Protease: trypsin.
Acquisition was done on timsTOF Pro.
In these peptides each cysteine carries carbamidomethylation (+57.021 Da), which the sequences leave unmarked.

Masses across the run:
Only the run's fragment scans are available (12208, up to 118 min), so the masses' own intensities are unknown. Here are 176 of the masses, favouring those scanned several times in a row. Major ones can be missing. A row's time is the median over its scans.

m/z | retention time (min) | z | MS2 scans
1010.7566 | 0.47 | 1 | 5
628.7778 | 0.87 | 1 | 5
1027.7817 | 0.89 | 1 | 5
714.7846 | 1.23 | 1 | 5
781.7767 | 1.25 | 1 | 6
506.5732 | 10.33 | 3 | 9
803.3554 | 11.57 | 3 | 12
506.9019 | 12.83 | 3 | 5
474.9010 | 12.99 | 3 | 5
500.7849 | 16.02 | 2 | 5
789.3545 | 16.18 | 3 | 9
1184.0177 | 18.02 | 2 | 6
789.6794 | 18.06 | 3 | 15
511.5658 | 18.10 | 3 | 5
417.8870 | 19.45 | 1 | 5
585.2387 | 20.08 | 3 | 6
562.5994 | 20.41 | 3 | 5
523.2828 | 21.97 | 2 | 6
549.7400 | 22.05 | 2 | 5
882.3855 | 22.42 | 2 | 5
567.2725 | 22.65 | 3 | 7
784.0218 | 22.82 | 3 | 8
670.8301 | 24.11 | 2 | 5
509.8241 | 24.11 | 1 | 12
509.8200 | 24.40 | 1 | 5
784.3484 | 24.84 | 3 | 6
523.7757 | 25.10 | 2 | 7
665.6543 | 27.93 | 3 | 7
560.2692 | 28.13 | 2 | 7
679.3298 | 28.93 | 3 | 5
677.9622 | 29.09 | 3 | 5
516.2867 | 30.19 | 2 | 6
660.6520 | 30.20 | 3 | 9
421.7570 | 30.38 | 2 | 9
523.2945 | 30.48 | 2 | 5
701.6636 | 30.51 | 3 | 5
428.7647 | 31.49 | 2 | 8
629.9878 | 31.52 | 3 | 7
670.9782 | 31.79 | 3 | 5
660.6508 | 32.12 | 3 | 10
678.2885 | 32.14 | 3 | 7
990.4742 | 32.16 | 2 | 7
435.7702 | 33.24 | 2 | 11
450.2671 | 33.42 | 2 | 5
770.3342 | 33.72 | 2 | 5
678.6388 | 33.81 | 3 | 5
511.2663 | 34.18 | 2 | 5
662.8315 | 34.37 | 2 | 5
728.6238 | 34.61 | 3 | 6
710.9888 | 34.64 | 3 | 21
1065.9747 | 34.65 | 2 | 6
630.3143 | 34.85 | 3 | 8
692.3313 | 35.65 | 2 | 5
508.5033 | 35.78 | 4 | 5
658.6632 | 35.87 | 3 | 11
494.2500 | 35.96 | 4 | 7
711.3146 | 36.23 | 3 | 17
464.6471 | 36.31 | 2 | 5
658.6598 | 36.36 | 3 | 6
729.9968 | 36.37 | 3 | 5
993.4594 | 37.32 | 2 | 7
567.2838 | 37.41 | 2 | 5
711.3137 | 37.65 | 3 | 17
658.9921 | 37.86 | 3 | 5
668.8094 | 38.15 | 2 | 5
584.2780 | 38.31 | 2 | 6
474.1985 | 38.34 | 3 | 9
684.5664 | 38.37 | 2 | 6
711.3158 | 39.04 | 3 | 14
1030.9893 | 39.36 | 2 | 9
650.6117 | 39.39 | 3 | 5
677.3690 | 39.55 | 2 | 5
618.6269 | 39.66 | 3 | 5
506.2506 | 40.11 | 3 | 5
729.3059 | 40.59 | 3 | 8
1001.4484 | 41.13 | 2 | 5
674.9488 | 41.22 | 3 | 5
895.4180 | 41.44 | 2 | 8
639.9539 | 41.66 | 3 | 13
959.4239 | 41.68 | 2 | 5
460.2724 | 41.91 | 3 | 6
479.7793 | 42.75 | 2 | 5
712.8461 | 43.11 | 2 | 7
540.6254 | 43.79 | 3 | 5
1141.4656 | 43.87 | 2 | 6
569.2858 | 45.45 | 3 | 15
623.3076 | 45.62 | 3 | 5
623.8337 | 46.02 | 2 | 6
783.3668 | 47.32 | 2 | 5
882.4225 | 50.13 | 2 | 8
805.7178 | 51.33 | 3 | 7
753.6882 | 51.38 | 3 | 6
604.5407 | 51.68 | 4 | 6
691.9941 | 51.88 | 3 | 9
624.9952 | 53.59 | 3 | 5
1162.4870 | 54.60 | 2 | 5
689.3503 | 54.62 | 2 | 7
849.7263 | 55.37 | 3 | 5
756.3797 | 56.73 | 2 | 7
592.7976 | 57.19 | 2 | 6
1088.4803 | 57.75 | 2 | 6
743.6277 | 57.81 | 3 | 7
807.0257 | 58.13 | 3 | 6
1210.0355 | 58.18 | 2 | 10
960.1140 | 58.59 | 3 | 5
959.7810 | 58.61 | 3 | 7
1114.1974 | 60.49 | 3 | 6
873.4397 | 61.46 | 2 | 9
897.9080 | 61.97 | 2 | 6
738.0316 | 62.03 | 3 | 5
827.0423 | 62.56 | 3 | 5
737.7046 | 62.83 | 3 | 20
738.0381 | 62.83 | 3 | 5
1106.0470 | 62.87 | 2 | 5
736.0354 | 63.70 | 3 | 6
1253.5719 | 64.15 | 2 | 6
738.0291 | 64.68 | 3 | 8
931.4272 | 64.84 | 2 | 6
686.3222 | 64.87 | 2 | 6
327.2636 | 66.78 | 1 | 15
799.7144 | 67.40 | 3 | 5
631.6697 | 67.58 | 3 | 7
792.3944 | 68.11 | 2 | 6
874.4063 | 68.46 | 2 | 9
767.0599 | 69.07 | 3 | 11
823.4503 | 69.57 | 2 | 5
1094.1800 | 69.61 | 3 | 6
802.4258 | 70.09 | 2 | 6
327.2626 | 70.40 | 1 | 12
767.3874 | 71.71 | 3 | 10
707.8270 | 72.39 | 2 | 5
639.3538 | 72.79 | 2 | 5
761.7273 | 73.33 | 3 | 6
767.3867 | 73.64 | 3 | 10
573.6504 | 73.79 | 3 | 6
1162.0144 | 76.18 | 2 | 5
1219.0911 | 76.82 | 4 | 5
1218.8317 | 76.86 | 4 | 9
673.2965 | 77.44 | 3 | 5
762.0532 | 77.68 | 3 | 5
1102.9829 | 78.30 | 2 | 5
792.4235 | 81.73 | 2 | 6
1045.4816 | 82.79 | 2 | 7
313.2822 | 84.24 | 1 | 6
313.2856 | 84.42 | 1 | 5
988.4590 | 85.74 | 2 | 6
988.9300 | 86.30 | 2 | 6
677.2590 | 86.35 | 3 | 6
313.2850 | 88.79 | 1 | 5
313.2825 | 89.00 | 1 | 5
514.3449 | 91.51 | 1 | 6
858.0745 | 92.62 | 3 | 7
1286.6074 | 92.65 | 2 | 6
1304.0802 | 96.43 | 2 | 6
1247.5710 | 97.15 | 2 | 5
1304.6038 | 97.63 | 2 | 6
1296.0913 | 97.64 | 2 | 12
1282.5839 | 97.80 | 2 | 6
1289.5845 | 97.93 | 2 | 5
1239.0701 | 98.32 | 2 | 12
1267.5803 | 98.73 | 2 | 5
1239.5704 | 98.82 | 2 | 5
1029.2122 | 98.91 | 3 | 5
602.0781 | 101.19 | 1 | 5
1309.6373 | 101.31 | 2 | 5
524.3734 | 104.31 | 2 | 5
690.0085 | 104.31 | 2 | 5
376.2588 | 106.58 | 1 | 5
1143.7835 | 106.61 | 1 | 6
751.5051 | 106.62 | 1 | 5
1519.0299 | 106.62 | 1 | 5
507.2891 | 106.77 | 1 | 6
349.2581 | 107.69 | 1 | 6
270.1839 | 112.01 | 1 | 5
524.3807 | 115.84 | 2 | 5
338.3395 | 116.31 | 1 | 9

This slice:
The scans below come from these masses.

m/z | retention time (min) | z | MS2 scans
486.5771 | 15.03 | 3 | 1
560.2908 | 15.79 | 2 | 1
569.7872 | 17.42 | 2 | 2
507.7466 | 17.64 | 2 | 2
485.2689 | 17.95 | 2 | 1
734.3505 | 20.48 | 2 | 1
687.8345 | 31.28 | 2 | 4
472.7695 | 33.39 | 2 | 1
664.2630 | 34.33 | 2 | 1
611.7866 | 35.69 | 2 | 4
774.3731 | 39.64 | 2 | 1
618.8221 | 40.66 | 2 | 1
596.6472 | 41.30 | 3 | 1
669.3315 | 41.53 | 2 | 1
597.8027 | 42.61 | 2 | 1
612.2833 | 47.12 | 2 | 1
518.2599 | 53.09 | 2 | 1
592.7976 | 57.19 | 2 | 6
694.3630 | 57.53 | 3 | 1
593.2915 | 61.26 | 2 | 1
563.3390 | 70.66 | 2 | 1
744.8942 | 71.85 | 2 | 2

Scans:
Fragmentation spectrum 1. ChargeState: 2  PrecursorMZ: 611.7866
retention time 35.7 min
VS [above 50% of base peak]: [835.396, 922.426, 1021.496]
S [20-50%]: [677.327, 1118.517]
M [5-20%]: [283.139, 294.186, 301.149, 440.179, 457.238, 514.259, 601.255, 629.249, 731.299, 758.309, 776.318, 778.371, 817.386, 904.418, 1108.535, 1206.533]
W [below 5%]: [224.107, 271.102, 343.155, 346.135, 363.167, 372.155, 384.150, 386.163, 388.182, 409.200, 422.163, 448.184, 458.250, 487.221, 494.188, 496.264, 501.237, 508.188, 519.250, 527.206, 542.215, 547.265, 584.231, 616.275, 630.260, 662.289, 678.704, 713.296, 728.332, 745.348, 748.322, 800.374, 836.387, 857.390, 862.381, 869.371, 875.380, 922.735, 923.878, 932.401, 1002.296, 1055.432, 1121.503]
Proposed sequence: NSVSGTYGYFK
Assignment confidence: 99%
Fragment annotation:
- b3-H2O, 283.14
- b3, 301.15
- b4, 388.18
- y7-H2O++, 409.20
- y3, 457.24
- y4, 514.26
- y5, 677.33
- b8-H2O, 748.32
- y6, 778.37
- y7-H2O, 817.39
- y7, 835.40
- y8-H2O, 904.42
- y8, 922.43
- y9, 1021.50
- y10, 1108.54

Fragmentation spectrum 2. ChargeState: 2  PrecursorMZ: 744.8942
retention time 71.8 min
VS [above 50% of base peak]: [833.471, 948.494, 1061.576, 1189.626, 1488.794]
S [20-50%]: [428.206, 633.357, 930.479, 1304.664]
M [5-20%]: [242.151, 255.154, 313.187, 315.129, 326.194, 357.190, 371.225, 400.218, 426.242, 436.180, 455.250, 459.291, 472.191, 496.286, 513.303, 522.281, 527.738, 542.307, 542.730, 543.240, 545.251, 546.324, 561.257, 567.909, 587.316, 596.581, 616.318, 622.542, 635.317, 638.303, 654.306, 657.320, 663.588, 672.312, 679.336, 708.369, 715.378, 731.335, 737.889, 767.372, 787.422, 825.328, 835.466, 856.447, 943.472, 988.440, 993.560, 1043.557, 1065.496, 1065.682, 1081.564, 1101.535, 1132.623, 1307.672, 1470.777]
Proposed sequence: ALDGALDSISSALQK
Assignment confidence: 99%
Fragment annotation:
- internal-LQ, 242.15
- internal-ALQ, 313.19
- y3-NH3, 371.23
- a5, 400.22
- b5, 428.21
- y4, 459.29
- y10-H2O++, 522.28
- y5, 546.32
- y6-NH3, 616.32
- y6, 633.36
- b7-H2O, 638.30
- y8, 833.47
- b9, 856.45
- y9-H2O, 930.48
- b10, 943.47
- y9, 948.49
- y10-H2O, 1043.56
- y10, 1061.58
- b12, 1101.54
- y11, 1132.62
- y12, 1189.63
- y13, 1304.66
- precursor, 1488.79

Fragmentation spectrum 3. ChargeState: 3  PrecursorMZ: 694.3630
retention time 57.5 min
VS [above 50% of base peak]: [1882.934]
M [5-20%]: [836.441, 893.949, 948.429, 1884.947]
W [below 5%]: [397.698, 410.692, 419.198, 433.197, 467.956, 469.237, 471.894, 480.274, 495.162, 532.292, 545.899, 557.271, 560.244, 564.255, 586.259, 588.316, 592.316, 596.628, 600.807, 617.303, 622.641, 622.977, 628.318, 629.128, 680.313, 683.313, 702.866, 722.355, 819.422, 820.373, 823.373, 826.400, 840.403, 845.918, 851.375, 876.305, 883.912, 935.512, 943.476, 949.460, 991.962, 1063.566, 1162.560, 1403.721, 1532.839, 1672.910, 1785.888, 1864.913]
Proposed sequence: VVPPGTGICHQVNLEYLGK
Assignment confidence: 90%
Fragment annotation:
- y4, 480.27
- y9++, 532.29
- internal-PGTGIC, 586.26
- y10-NH3++, 592.32
- y10++, 600.81
- y17+++, 628.32
- y7-NH3, 819.42
- y7, 836.44
- y8, 935.51
- y9, 1063.57
- y16, 1785.89
- y17-H2O, 1864.91
- y17, 1882.93

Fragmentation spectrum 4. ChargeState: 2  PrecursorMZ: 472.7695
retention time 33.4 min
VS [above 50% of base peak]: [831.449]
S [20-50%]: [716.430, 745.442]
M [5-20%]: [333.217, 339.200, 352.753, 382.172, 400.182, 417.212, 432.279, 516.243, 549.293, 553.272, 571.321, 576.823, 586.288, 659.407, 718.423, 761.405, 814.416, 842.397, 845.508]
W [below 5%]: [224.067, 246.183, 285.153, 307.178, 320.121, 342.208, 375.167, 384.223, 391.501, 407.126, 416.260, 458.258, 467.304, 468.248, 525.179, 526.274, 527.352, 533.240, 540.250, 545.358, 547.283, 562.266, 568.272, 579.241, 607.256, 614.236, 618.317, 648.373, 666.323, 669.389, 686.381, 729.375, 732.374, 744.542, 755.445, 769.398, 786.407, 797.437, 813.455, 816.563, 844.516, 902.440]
Proposed sequence: LDGNLVSVK
Assignment confidence: 99%
Fragment annotation:
- y2, 246.18
- internal-GNL, 285.15
- y3, 333.22
- b4-H2O, 382.17
- internal-GNLV, 384.22
- b4, 400.18
- y4, 432.28
- y5-H2O, 527.35
- y5, 545.36
- y6, 659.41
- y7, 716.43
- y8-H2O, 813.46
- y8-NH3, 814.42
- y8, 831.45

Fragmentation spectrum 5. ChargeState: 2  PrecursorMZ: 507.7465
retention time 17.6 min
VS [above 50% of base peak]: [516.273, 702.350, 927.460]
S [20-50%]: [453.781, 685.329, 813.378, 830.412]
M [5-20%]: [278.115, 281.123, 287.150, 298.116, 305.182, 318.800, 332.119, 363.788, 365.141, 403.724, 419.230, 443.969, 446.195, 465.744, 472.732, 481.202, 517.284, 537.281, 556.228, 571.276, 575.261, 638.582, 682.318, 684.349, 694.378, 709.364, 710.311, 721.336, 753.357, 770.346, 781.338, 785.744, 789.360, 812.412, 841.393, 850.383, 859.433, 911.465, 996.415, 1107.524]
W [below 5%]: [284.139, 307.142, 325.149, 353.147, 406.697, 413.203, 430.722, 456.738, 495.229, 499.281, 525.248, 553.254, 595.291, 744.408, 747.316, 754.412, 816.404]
Proposed sequence: SPQWPNSAK
Assignment confidence: 99%
Fragment annotation:
- internal-WP, 284.14
- y3, 305.18
- y7-H2O++, 406.70
- y4, 419.23
- y5, 516.27
- y6-H2O, 684.35
- y6-NH3, 685.33
- y6, 702.35
- b6, 710.31
- y7-H2O, 812.41
- y7-NH3, 813.38
- y7, 830.41
- b8-H2O, 850.38
- y8, 927.46

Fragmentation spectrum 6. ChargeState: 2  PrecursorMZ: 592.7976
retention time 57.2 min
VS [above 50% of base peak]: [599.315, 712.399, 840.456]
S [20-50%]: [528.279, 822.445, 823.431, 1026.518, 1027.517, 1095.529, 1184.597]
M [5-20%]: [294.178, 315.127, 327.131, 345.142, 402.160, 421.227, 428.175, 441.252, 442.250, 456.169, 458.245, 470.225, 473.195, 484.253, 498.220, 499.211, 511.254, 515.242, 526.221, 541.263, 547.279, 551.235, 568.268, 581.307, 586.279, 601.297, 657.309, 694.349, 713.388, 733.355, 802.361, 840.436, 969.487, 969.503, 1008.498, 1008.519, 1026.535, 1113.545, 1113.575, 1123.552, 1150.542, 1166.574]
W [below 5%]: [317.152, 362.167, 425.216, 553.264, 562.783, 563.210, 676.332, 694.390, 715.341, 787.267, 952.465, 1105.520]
Proposed sequence: ASGEQLASFFK
Assignment confidence: 99%
Fragment annotation:
- y2, 294.18
- internal-GEQ, 315.13
- b4-H2O, 327.13
- b4, 345.14
- internal-SGEQ, 402.16
- y3, 441.25
- b5-NH3, 456.17
- b5, 473.20
- y4-NH3, 511.25
- y4, 528.28
- b6-H2O, 568.27
- y5-H2O, 581.31
- b6, 586.28
- y5, 599.32
- b7, 657.31
- y6-H2O, 694.39
- y6, 712.40
- y7-H2O, 822.45
- y7-NH3, 823.43
- y7, 840.46
- y8-NH3, 952.47
- y8, 969.50
- y9-H2O, 1008.52
- y9, 1026.52
- y10-H2O, 1095.53
- y10, 1113.55

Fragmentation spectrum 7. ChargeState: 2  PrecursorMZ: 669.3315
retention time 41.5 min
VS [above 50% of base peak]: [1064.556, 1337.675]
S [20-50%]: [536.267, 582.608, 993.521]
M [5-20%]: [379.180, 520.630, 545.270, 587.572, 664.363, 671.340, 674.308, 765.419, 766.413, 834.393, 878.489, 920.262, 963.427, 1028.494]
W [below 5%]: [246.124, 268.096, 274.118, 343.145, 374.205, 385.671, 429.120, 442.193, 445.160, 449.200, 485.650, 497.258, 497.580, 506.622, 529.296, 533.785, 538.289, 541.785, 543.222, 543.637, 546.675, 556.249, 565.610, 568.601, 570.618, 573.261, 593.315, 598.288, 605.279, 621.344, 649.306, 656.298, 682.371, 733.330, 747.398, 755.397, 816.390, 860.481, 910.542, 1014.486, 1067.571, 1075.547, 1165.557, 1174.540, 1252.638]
Proposed sequence: SWADLTKPEYK
Assignment confidence: 99%
Fragment annotation:
- a2, 246.12
- b2, 274.12
- y6-H2O++, 374.21
- y8++, 497.26
- y4, 536.27
- a5, 545.27
- b5, 573.26
- b6-H2O, 656.30
- y5, 664.36
- b6, 674.31
- y6-H2O, 747.40
- y6, 765.42
- y7-H2O, 860.48
- y7, 878.49
- y8, 993.52
- b9, 1028.49
- y9, 1064.56
- b10-NH3, 1174.54

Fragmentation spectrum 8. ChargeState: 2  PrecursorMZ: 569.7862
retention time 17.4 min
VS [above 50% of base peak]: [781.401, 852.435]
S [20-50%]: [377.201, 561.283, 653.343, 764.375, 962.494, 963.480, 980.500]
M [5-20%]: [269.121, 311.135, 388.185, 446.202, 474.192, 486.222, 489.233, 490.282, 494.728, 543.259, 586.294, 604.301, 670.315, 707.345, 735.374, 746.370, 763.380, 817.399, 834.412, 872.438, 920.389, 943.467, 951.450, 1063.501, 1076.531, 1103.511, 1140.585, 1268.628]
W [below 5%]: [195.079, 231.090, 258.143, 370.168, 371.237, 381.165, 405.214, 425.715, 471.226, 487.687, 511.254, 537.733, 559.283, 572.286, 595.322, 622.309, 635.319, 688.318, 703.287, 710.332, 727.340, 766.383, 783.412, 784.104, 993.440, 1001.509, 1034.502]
Proposed sequence: GTQAQYLTEK
Assignment confidence: 99%
Fragment annotation:
- y2-H2O, 258.14
- b3-H2O, 269.12
- y3, 377.20
- b5, 486.22
- y4, 490.28
- y5, 653.34
- y6-H2O, 763.38
- y6-NH3, 764.38
- y6, 781.40
- y7, 852.44
- y8-H2O, 962.49
- y8-NH3, 963.48
- y8, 980.50

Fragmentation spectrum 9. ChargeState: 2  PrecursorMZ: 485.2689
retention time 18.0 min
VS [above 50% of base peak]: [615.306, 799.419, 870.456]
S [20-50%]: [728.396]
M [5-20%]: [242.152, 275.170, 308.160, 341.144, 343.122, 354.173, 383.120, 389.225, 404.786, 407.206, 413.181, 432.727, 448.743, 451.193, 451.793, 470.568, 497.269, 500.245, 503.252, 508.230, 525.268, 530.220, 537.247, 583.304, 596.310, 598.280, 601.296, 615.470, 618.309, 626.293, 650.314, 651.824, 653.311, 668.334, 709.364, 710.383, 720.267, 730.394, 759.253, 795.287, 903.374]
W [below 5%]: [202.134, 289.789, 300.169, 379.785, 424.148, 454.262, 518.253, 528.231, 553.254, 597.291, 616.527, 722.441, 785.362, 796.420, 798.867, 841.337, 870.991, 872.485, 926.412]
Proposed sequence: VAALPENAGK
Assignment confidence: 99%
Fragment annotation:
- b3, 242.15
- y3, 275.17
- y6++, 308.16
- internal-PEN, 341.14
- y5-H2O, 500.25
- y5, 518.25
- y6-H2O, 597.29
- y6-NH3, 598.28
- y6, 615.31
- y7-H2O, 710.38
- y7, 728.40
- y8, 799.42
- y9, 870.46

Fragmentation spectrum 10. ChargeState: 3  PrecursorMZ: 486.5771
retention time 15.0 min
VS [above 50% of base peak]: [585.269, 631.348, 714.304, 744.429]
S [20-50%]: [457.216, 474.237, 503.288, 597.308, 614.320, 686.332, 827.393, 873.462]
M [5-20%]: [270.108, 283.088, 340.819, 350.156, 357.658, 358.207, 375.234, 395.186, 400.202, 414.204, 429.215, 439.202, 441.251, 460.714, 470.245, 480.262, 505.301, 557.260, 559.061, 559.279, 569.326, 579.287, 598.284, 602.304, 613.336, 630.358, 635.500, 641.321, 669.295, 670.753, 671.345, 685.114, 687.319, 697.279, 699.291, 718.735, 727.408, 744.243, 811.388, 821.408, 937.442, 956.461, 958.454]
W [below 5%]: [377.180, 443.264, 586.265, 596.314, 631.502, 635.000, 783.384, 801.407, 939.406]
Proposed sequence: RGADGQELQQTVR
Assignment confidence: 90%
Fragment annotation:
- b7++, 357.66
- y3-NH3, 358.21
- y3, 375.23
- b8++, 414.20
- a5, 429.22
- b5-H2O, 439.20
- b5, 457.22
- y4, 503.29
- b6, 585.27
- y5-H2O, 613.34
- y5-NH3, 614.32
- y5, 631.35
- b7-NH3, 697.28
- b7, 714.30
- y6-NH3, 727.41
- y6, 744.43
- b8, 827.39
- y7, 873.46
- b9-H2O, 937.44

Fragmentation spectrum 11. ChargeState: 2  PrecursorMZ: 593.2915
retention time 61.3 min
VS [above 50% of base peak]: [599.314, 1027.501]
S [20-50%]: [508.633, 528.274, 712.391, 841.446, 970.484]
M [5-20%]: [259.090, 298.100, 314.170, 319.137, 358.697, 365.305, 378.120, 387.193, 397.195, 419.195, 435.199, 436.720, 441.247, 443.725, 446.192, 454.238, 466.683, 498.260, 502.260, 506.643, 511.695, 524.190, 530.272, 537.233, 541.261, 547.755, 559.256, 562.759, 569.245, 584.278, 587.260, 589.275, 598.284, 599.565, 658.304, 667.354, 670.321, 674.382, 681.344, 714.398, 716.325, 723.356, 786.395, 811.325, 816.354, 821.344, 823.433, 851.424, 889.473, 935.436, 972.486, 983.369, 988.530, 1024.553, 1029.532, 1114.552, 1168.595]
Relative to scan 6, this peptide measures about 0.99 Da heavier. Shared peaks include scan 6's y3, y4, y5 and y6. Shifted by that mass: that scan's b6 to 587.26, b7 to 658.30, y7 to 841.45, y8 to 970.48, y9 to 1027.50.
Proposed sequence: ASGEQ(+0.98)LASFFK
Assignment confidence: 99%
Fragment annotation:
- internal-EQ(+0.98), 259.09
- internal-Q(+0.98)LA, 314.17
- y3, 441.25
- y4, 528.27
- b6-H2O, 569.25
- precursor-H2O++, 584.28
- b6, 587.26
- y5, 599.31
- b7, 658.30
- y6, 712.39
- y7-H2O, 823.43
- y7, 841.45
- y8, 970.48
- y9, 1027.50
- y10, 1114.55

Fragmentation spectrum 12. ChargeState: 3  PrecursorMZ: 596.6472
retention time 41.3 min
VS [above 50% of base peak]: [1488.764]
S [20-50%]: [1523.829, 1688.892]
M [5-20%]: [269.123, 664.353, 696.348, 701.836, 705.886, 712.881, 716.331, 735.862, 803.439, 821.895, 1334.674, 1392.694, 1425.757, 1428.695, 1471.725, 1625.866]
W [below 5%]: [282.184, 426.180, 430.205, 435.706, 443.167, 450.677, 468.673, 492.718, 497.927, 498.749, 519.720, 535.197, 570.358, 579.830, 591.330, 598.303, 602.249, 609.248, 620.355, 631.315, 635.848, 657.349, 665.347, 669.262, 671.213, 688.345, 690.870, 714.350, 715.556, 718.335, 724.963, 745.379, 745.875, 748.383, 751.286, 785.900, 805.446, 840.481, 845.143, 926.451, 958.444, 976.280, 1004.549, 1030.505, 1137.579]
Proposed sequence: VTVPGNAETTLNM(+15.99)RIR
Assignment confidence: 40%
Fragment annotation:
- internal-PGN, 269.12
- b3-H2O, 282.18
- y4, 591.33
- y12-CH4SO++, 664.35
- y5-NH3, 688.35
- y12++, 696.35
- y13-H2O++, 735.86
- y14-NH3++, 785.90
- y11, 1334.67
- y13-NH3, 1471.73
- y13, 1488.76
- y15, 1688.89

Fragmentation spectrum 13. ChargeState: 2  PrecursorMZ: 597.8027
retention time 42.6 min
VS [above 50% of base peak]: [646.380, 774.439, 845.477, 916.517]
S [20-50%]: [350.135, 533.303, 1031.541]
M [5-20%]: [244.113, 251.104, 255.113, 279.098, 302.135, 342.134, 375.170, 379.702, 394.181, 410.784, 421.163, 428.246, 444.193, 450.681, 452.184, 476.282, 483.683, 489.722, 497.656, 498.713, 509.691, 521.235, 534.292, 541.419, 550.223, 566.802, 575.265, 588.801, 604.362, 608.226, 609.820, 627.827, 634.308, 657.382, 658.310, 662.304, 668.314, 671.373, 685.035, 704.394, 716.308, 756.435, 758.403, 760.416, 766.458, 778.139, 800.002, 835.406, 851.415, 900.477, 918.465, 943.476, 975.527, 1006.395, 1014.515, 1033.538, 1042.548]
Proposed sequence: YDAAQLGSLTR
Assignment confidence: 99%
Fragment annotation:
- a2, 251.10
- b2, 279.10
- b3, 350.14
- b4, 421.16
- y4, 476.28
- y5, 533.30
- precursor-H2O++, 588.80
- y6, 646.38
- b6, 662.30
- y7-H2O, 756.44
- y7, 774.44
- y8, 845.48
- y9, 916.52
- y10-NH3, 1014.52
- y10, 1031.54

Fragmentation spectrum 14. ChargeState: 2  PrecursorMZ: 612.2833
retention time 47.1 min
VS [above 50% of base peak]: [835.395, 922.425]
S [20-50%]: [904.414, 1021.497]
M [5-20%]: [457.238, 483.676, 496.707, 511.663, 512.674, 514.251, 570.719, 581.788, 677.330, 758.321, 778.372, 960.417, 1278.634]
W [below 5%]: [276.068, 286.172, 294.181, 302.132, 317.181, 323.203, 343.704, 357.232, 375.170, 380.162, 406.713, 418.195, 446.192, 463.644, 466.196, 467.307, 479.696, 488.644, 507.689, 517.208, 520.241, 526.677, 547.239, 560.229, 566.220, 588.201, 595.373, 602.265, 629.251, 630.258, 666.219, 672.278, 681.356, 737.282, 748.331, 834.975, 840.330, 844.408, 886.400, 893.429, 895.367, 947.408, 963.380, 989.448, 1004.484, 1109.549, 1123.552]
Compared with scan 1, the neutral mass is about 0.99 Da heavier. Recurring here: that scan's y3, y5, y6, y7, y8 and y9.
Proposed sequence: N(+0.98)SVSGTYGYFK
Assignment confidence: 90%
Fragment annotation:
- y2, 294.18
- b3, 302.13
- y7++, 418.20
- b5, 446.19
- y3, 457.24
- b6, 547.24
- y5, 677.33
- y6, 778.37
- y7, 835.40
- y8-H2O, 904.41
- y8, 922.43
- y9-NH3, 1004.48
- y9, 1021.50

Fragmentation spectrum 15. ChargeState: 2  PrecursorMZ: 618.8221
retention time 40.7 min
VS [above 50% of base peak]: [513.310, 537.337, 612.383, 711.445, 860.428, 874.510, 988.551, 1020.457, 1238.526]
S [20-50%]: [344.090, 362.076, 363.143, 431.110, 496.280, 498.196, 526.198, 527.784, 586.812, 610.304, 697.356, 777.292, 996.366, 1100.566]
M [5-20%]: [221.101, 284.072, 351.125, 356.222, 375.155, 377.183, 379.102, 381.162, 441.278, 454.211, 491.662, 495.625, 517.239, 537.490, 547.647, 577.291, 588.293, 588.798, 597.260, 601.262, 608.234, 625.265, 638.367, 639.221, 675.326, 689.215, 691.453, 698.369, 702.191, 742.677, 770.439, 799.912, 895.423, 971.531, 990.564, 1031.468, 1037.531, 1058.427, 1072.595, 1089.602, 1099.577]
Proposed sequence: M(+15.99)TNYVVPAGIR
Assignment confidence: 99%
Fragment annotation:
- internal-NYV, 377.18
- y5-NH3, 496.28
- a4, 498.20
- y5, 513.31
- b4, 526.20
- b5-NH3, 608.23
- precursor-NH3++, 610.30
- y6, 612.38
- b5, 625.27
- y7, 711.45
- y8, 874.51
- y9-NH3, 971.53
- y9, 988.55
- y10-NH3, 1072.60
- y10, 1089.60

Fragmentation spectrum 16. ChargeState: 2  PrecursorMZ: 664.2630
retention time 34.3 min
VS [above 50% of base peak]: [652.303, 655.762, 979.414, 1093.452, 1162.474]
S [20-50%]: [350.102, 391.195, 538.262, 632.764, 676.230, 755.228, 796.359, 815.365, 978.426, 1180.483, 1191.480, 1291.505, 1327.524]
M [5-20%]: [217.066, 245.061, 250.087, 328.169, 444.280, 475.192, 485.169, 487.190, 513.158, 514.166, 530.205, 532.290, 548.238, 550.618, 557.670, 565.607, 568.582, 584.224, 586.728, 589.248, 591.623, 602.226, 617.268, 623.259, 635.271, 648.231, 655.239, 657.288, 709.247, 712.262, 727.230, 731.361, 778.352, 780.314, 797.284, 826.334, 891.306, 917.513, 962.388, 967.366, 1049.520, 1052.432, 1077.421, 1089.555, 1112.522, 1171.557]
Proposed sequence: M(+15.99)SDYYNFSER
Assignment confidence: 99%
Fragment annotation:
- b2-H2O, 217.07
- b3, 350.10
- y3, 391.20
- a4, 485.17
- b4, 513.16
- y4, 538.26
- y5-NH3, 635.27
- a5, 648.23
- y5, 652.30
- precursor-NH3++, 655.76
- b5, 676.23
- y6, 815.37
- y7, 978.43
- y8, 1093.45
- y9-H2O, 1162.47
- y9, 1180.48
- precursor, 1327.52

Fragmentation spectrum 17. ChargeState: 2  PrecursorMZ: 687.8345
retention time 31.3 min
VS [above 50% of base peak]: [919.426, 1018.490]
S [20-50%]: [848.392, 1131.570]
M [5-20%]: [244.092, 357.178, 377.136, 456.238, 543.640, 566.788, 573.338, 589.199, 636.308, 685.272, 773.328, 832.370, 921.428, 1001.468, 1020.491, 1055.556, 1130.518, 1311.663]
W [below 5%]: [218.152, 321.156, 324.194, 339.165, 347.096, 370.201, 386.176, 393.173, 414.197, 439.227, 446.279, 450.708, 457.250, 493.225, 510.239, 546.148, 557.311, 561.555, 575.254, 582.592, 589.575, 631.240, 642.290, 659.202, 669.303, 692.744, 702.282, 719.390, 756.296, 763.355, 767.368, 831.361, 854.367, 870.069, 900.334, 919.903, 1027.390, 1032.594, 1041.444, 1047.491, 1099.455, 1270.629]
Proposed sequence: NELVACDQNLAK
Assignment confidence: 99%
Fragment annotation:
- y2, 218.15
- b2, 244.09
- b3-H2O, 339.17
- b3, 357.18
- b4-NH3, 439.23
- b4, 456.24
- y5, 573.34
- b6-H2O, 669.30
- y7-NH3, 831.36
- y7, 848.39
- y8, 919.43
- y9-NH3, 1001.47
- y9, 1018.49
- y10, 1131.57

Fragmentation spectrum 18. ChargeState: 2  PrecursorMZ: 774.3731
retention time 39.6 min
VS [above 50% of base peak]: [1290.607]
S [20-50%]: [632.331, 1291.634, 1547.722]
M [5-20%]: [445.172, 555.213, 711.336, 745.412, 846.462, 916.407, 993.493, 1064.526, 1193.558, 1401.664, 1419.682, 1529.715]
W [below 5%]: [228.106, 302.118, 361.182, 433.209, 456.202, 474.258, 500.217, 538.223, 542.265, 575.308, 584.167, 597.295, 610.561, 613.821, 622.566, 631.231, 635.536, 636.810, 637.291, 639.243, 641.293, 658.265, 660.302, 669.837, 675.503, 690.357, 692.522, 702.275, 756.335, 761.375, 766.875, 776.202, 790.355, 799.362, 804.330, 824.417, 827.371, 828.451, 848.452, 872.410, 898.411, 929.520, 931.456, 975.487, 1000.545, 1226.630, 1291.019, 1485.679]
Proposed sequence: GAEPEAM(+15.99)TLGTIGER
Assignment confidence: 99%
Fragment annotation:
- y3, 361.18
- internal-AM(+15.99)TL, 433.21
- internal-PEAM(+15.99), 445.17
- y4, 474.26
- y5, 575.31
- y11++, 597.30
- y6, 632.33
- y12-H2O++, 636.81
- y12-NH3++, 637.29
- b7, 702.28
- y7, 745.41
- y8-H2O, 828.45
- y8, 846.46
- b9-H2O, 898.41
- b9, 916.41
- y9-H2O, 975.49
- y9, 993.49
- y10, 1064.53
- y11, 1193.56
- y12-CH4SO, 1226.63
- y12, 1290.61
- y13-H2O, 1401.66
- y13, 1419.68
- precursor, 1547.72

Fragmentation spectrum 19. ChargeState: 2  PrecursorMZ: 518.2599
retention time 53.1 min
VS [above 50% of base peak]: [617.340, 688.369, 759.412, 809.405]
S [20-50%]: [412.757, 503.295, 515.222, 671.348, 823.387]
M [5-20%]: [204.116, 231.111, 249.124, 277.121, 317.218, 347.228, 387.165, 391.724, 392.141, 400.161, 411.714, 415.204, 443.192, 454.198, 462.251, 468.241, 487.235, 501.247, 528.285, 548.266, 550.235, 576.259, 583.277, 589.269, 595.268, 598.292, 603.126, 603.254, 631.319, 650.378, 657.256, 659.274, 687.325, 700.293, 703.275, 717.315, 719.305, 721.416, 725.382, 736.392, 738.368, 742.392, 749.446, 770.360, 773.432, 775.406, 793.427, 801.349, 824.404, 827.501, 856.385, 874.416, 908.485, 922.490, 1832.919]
Proposed sequence: EFAANWLGK
Assignment confidence: 90%
Fragment annotation:
- a2, 249.12
- b2, 277.12
- y3, 317.22
- y4, 503.30
- b5-H2O, 515.22
- y5, 617.34
- y6-NH3, 671.35
- y6, 688.37
- b6, 719.31
- y7-NH3, 742.39
- y7, 759.41

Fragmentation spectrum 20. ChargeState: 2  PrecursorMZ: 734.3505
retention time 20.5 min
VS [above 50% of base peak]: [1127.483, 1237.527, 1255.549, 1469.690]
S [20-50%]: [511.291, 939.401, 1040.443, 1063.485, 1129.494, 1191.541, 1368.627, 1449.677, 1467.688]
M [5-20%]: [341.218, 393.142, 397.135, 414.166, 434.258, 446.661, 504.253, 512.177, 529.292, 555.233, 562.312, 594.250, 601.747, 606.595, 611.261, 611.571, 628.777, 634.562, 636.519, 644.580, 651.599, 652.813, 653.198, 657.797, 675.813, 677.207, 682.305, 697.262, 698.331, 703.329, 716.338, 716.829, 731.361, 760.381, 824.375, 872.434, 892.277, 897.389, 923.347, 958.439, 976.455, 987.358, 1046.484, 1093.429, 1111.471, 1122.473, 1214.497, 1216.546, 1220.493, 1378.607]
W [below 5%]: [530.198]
Proposed sequence: VLQSTDDM(+15.99)QSLSK
Assignment confidence: 99%
Fragment annotation:
- b3, 341.22
- y4, 434.26
- b5-H2O, 511.29
- b5, 529.29
- y10-H2O++, 555.23
- y5, 562.31
- y12-H2O++, 675.81
- y7-CH4SO, 760.38
- y7, 824.38
- y8, 939.40
- y9-CH4SO, 976.46
- y9, 1040.44
- y10-CH4SO, 1063.49
- y10, 1127.48
- y11-CH4SO, 1191.54
- b11-H2O, 1216.55
- y11-H2O, 1237.53
- y11, 1255.55
- y12, 1368.63
- precursor, 1467.69

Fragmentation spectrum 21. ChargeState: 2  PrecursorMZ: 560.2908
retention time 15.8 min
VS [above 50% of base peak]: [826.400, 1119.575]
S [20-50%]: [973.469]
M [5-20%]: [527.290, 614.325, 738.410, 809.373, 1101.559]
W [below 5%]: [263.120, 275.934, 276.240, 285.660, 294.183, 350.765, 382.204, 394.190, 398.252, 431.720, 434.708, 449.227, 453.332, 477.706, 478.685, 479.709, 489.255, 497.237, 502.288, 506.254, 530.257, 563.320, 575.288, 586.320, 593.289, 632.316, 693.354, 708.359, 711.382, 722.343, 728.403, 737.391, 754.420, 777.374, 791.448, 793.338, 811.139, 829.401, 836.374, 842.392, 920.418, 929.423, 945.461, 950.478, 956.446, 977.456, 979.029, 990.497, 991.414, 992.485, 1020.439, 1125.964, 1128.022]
Proposed sequence: RLQESPDFK
Assignment confidence: 99%
Fragment annotation:
- y2, 294.18
- b3, 398.25
- y4, 506.25
- b4, 527.29
- y5-H2O, 575.29
- y5, 593.29
- b5, 614.33
- b6-H2O, 693.35
- b6, 711.38
- y6, 722.34
- b7-NH3, 809.37
- b7, 826.40
- y8-H2O, 945.46
- b8-NH3, 956.45
- b8, 973.47
- precursor, 1119.58

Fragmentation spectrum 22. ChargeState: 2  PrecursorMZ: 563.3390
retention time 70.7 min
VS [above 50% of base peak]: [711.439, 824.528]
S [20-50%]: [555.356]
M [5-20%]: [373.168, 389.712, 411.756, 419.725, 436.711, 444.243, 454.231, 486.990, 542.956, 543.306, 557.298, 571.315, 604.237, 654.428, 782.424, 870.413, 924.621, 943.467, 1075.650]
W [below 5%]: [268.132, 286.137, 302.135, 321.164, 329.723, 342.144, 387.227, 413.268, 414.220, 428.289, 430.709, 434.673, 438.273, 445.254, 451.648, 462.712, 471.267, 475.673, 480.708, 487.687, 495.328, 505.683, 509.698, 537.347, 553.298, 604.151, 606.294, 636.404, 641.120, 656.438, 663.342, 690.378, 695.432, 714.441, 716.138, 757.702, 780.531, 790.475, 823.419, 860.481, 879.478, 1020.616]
Proposed sequence: DSVLGVPGLIR
Assignment confidence: 90%
Fragment annotation:
- b3, 302.14
- b5-H2O, 454.23
- b6-H2O, 553.30
- y5, 555.36
- b6, 571.32
- y6, 654.43
- y7, 711.44
- y8, 824.53

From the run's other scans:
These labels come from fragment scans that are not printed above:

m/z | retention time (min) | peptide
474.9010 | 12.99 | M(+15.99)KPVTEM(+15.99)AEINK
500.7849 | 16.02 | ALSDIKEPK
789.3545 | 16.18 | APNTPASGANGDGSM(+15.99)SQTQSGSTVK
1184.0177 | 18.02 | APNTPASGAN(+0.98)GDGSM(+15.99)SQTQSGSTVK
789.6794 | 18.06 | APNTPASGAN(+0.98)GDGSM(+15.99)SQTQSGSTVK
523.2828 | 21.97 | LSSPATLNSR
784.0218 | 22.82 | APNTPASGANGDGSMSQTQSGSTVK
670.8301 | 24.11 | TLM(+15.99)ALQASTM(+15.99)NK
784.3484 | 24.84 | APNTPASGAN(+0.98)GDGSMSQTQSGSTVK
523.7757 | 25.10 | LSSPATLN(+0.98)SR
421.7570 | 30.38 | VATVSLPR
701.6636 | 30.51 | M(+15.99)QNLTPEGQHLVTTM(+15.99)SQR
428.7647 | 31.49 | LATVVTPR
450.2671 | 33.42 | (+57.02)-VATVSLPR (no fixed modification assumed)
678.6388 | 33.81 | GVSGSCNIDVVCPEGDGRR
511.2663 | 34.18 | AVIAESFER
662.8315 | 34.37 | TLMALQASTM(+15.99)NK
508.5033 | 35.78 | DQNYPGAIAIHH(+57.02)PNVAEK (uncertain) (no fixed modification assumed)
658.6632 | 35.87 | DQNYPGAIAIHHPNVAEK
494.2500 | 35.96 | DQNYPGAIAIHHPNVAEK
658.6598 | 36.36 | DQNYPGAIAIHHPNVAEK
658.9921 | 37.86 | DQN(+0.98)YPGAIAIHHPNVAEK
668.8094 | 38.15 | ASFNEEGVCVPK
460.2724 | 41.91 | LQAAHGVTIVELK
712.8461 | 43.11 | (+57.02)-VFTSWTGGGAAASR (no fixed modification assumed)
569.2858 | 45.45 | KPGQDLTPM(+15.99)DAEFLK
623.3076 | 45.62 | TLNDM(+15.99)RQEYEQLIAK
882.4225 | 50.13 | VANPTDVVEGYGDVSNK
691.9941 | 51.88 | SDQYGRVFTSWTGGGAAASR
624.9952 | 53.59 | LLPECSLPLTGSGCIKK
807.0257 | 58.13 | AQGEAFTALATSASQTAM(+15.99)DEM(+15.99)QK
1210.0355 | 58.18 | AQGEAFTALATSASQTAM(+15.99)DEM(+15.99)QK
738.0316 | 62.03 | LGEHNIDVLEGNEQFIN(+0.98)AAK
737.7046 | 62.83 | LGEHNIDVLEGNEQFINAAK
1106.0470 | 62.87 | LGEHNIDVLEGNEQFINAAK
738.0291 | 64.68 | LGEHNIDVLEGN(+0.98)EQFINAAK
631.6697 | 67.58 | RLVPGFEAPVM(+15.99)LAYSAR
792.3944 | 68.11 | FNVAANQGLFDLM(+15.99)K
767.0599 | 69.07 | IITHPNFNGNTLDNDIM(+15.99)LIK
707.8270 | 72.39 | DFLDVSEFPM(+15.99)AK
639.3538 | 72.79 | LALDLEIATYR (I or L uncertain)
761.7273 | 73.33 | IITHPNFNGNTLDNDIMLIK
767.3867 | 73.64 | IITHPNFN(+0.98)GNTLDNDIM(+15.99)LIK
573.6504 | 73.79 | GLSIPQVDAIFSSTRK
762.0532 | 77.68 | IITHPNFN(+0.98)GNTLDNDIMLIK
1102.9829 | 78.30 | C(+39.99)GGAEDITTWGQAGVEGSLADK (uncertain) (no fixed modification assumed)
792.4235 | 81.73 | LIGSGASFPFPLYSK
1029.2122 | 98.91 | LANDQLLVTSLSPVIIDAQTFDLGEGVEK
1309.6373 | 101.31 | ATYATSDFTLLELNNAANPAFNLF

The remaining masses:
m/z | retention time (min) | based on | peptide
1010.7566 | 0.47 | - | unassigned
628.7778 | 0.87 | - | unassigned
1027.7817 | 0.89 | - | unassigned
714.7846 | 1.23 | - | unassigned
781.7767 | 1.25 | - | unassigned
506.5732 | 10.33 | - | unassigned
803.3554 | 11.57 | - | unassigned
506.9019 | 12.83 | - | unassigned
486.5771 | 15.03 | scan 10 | RGADGQELQQTVR
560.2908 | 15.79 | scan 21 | RLQESPDFK
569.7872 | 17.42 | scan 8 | GTQAQYLTEK
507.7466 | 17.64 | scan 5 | SPQWPNSAK
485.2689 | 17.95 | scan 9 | VAALPENAGK
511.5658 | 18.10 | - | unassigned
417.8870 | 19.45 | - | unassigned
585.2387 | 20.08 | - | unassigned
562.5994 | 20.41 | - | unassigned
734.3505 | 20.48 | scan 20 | VLQSTDDM(+15.99)QSLSK
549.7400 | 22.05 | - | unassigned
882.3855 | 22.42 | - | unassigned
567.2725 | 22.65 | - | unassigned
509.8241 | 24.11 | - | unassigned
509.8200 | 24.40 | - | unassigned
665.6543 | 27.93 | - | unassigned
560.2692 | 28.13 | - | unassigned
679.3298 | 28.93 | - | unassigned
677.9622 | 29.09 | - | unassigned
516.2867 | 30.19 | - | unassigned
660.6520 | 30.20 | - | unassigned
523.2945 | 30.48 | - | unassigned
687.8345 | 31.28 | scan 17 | NELVACDQNLAK
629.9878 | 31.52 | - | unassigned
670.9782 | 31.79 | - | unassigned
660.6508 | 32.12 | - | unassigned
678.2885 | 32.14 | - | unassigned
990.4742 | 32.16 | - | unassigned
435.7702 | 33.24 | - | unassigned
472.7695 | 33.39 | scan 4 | LDGNLVSVK
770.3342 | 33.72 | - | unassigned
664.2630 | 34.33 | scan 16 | M(+15.99)SDYYNFSER
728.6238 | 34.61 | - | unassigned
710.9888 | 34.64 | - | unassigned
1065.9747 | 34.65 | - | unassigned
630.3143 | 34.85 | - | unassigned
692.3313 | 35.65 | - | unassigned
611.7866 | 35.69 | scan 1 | NSVSGTYGYFK
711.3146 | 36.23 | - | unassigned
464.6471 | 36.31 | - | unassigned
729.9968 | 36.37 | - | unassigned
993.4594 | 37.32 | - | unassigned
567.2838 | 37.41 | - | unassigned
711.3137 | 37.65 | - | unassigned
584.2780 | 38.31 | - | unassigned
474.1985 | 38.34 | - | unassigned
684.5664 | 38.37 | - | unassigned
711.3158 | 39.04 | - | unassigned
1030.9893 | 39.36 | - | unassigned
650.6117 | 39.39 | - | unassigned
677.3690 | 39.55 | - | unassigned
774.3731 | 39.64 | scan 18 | GAEPEAM(+15.99)TLGTIGER
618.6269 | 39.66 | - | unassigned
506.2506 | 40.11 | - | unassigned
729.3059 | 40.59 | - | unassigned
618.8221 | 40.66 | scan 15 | M(+15.99)TNYVVPAGIR
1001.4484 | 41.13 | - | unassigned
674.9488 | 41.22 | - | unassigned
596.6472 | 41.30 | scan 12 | VTVPGNAETTLNM(+15.99)RIR (only a guess)
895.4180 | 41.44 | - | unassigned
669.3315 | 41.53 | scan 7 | SWADLTKPEYK
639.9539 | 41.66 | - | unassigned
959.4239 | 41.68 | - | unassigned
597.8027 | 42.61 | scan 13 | YDAAQLGSLTR
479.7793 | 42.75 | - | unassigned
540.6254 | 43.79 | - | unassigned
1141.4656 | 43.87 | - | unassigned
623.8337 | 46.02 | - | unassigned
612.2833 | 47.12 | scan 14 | N(+0.98)SVSGTYGYFK
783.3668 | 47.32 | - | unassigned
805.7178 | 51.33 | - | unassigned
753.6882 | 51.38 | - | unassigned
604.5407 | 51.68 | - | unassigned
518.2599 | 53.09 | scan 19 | EFAANWLGK
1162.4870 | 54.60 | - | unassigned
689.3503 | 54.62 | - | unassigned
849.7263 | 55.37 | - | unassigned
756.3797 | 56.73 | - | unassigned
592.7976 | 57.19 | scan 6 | ASGEQLASFFK
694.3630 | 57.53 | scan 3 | VVPPGTGICHQVNLEYLGK
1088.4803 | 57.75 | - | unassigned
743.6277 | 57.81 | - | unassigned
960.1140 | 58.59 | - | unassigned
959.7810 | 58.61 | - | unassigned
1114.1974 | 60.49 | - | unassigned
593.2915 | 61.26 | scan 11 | ASGEQ(+0.98)LASFFK
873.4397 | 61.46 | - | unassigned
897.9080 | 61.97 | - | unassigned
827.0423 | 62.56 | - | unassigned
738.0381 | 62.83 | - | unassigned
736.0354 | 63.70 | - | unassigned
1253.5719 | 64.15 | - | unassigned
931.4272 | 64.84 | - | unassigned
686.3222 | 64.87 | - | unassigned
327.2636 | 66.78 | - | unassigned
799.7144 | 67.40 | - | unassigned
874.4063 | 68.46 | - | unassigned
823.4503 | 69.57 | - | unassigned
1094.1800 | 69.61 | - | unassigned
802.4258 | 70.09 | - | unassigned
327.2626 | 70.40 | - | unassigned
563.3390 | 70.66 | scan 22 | DSVLGVPGLIR
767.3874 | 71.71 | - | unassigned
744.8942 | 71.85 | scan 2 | ALDGALDSISSALQK
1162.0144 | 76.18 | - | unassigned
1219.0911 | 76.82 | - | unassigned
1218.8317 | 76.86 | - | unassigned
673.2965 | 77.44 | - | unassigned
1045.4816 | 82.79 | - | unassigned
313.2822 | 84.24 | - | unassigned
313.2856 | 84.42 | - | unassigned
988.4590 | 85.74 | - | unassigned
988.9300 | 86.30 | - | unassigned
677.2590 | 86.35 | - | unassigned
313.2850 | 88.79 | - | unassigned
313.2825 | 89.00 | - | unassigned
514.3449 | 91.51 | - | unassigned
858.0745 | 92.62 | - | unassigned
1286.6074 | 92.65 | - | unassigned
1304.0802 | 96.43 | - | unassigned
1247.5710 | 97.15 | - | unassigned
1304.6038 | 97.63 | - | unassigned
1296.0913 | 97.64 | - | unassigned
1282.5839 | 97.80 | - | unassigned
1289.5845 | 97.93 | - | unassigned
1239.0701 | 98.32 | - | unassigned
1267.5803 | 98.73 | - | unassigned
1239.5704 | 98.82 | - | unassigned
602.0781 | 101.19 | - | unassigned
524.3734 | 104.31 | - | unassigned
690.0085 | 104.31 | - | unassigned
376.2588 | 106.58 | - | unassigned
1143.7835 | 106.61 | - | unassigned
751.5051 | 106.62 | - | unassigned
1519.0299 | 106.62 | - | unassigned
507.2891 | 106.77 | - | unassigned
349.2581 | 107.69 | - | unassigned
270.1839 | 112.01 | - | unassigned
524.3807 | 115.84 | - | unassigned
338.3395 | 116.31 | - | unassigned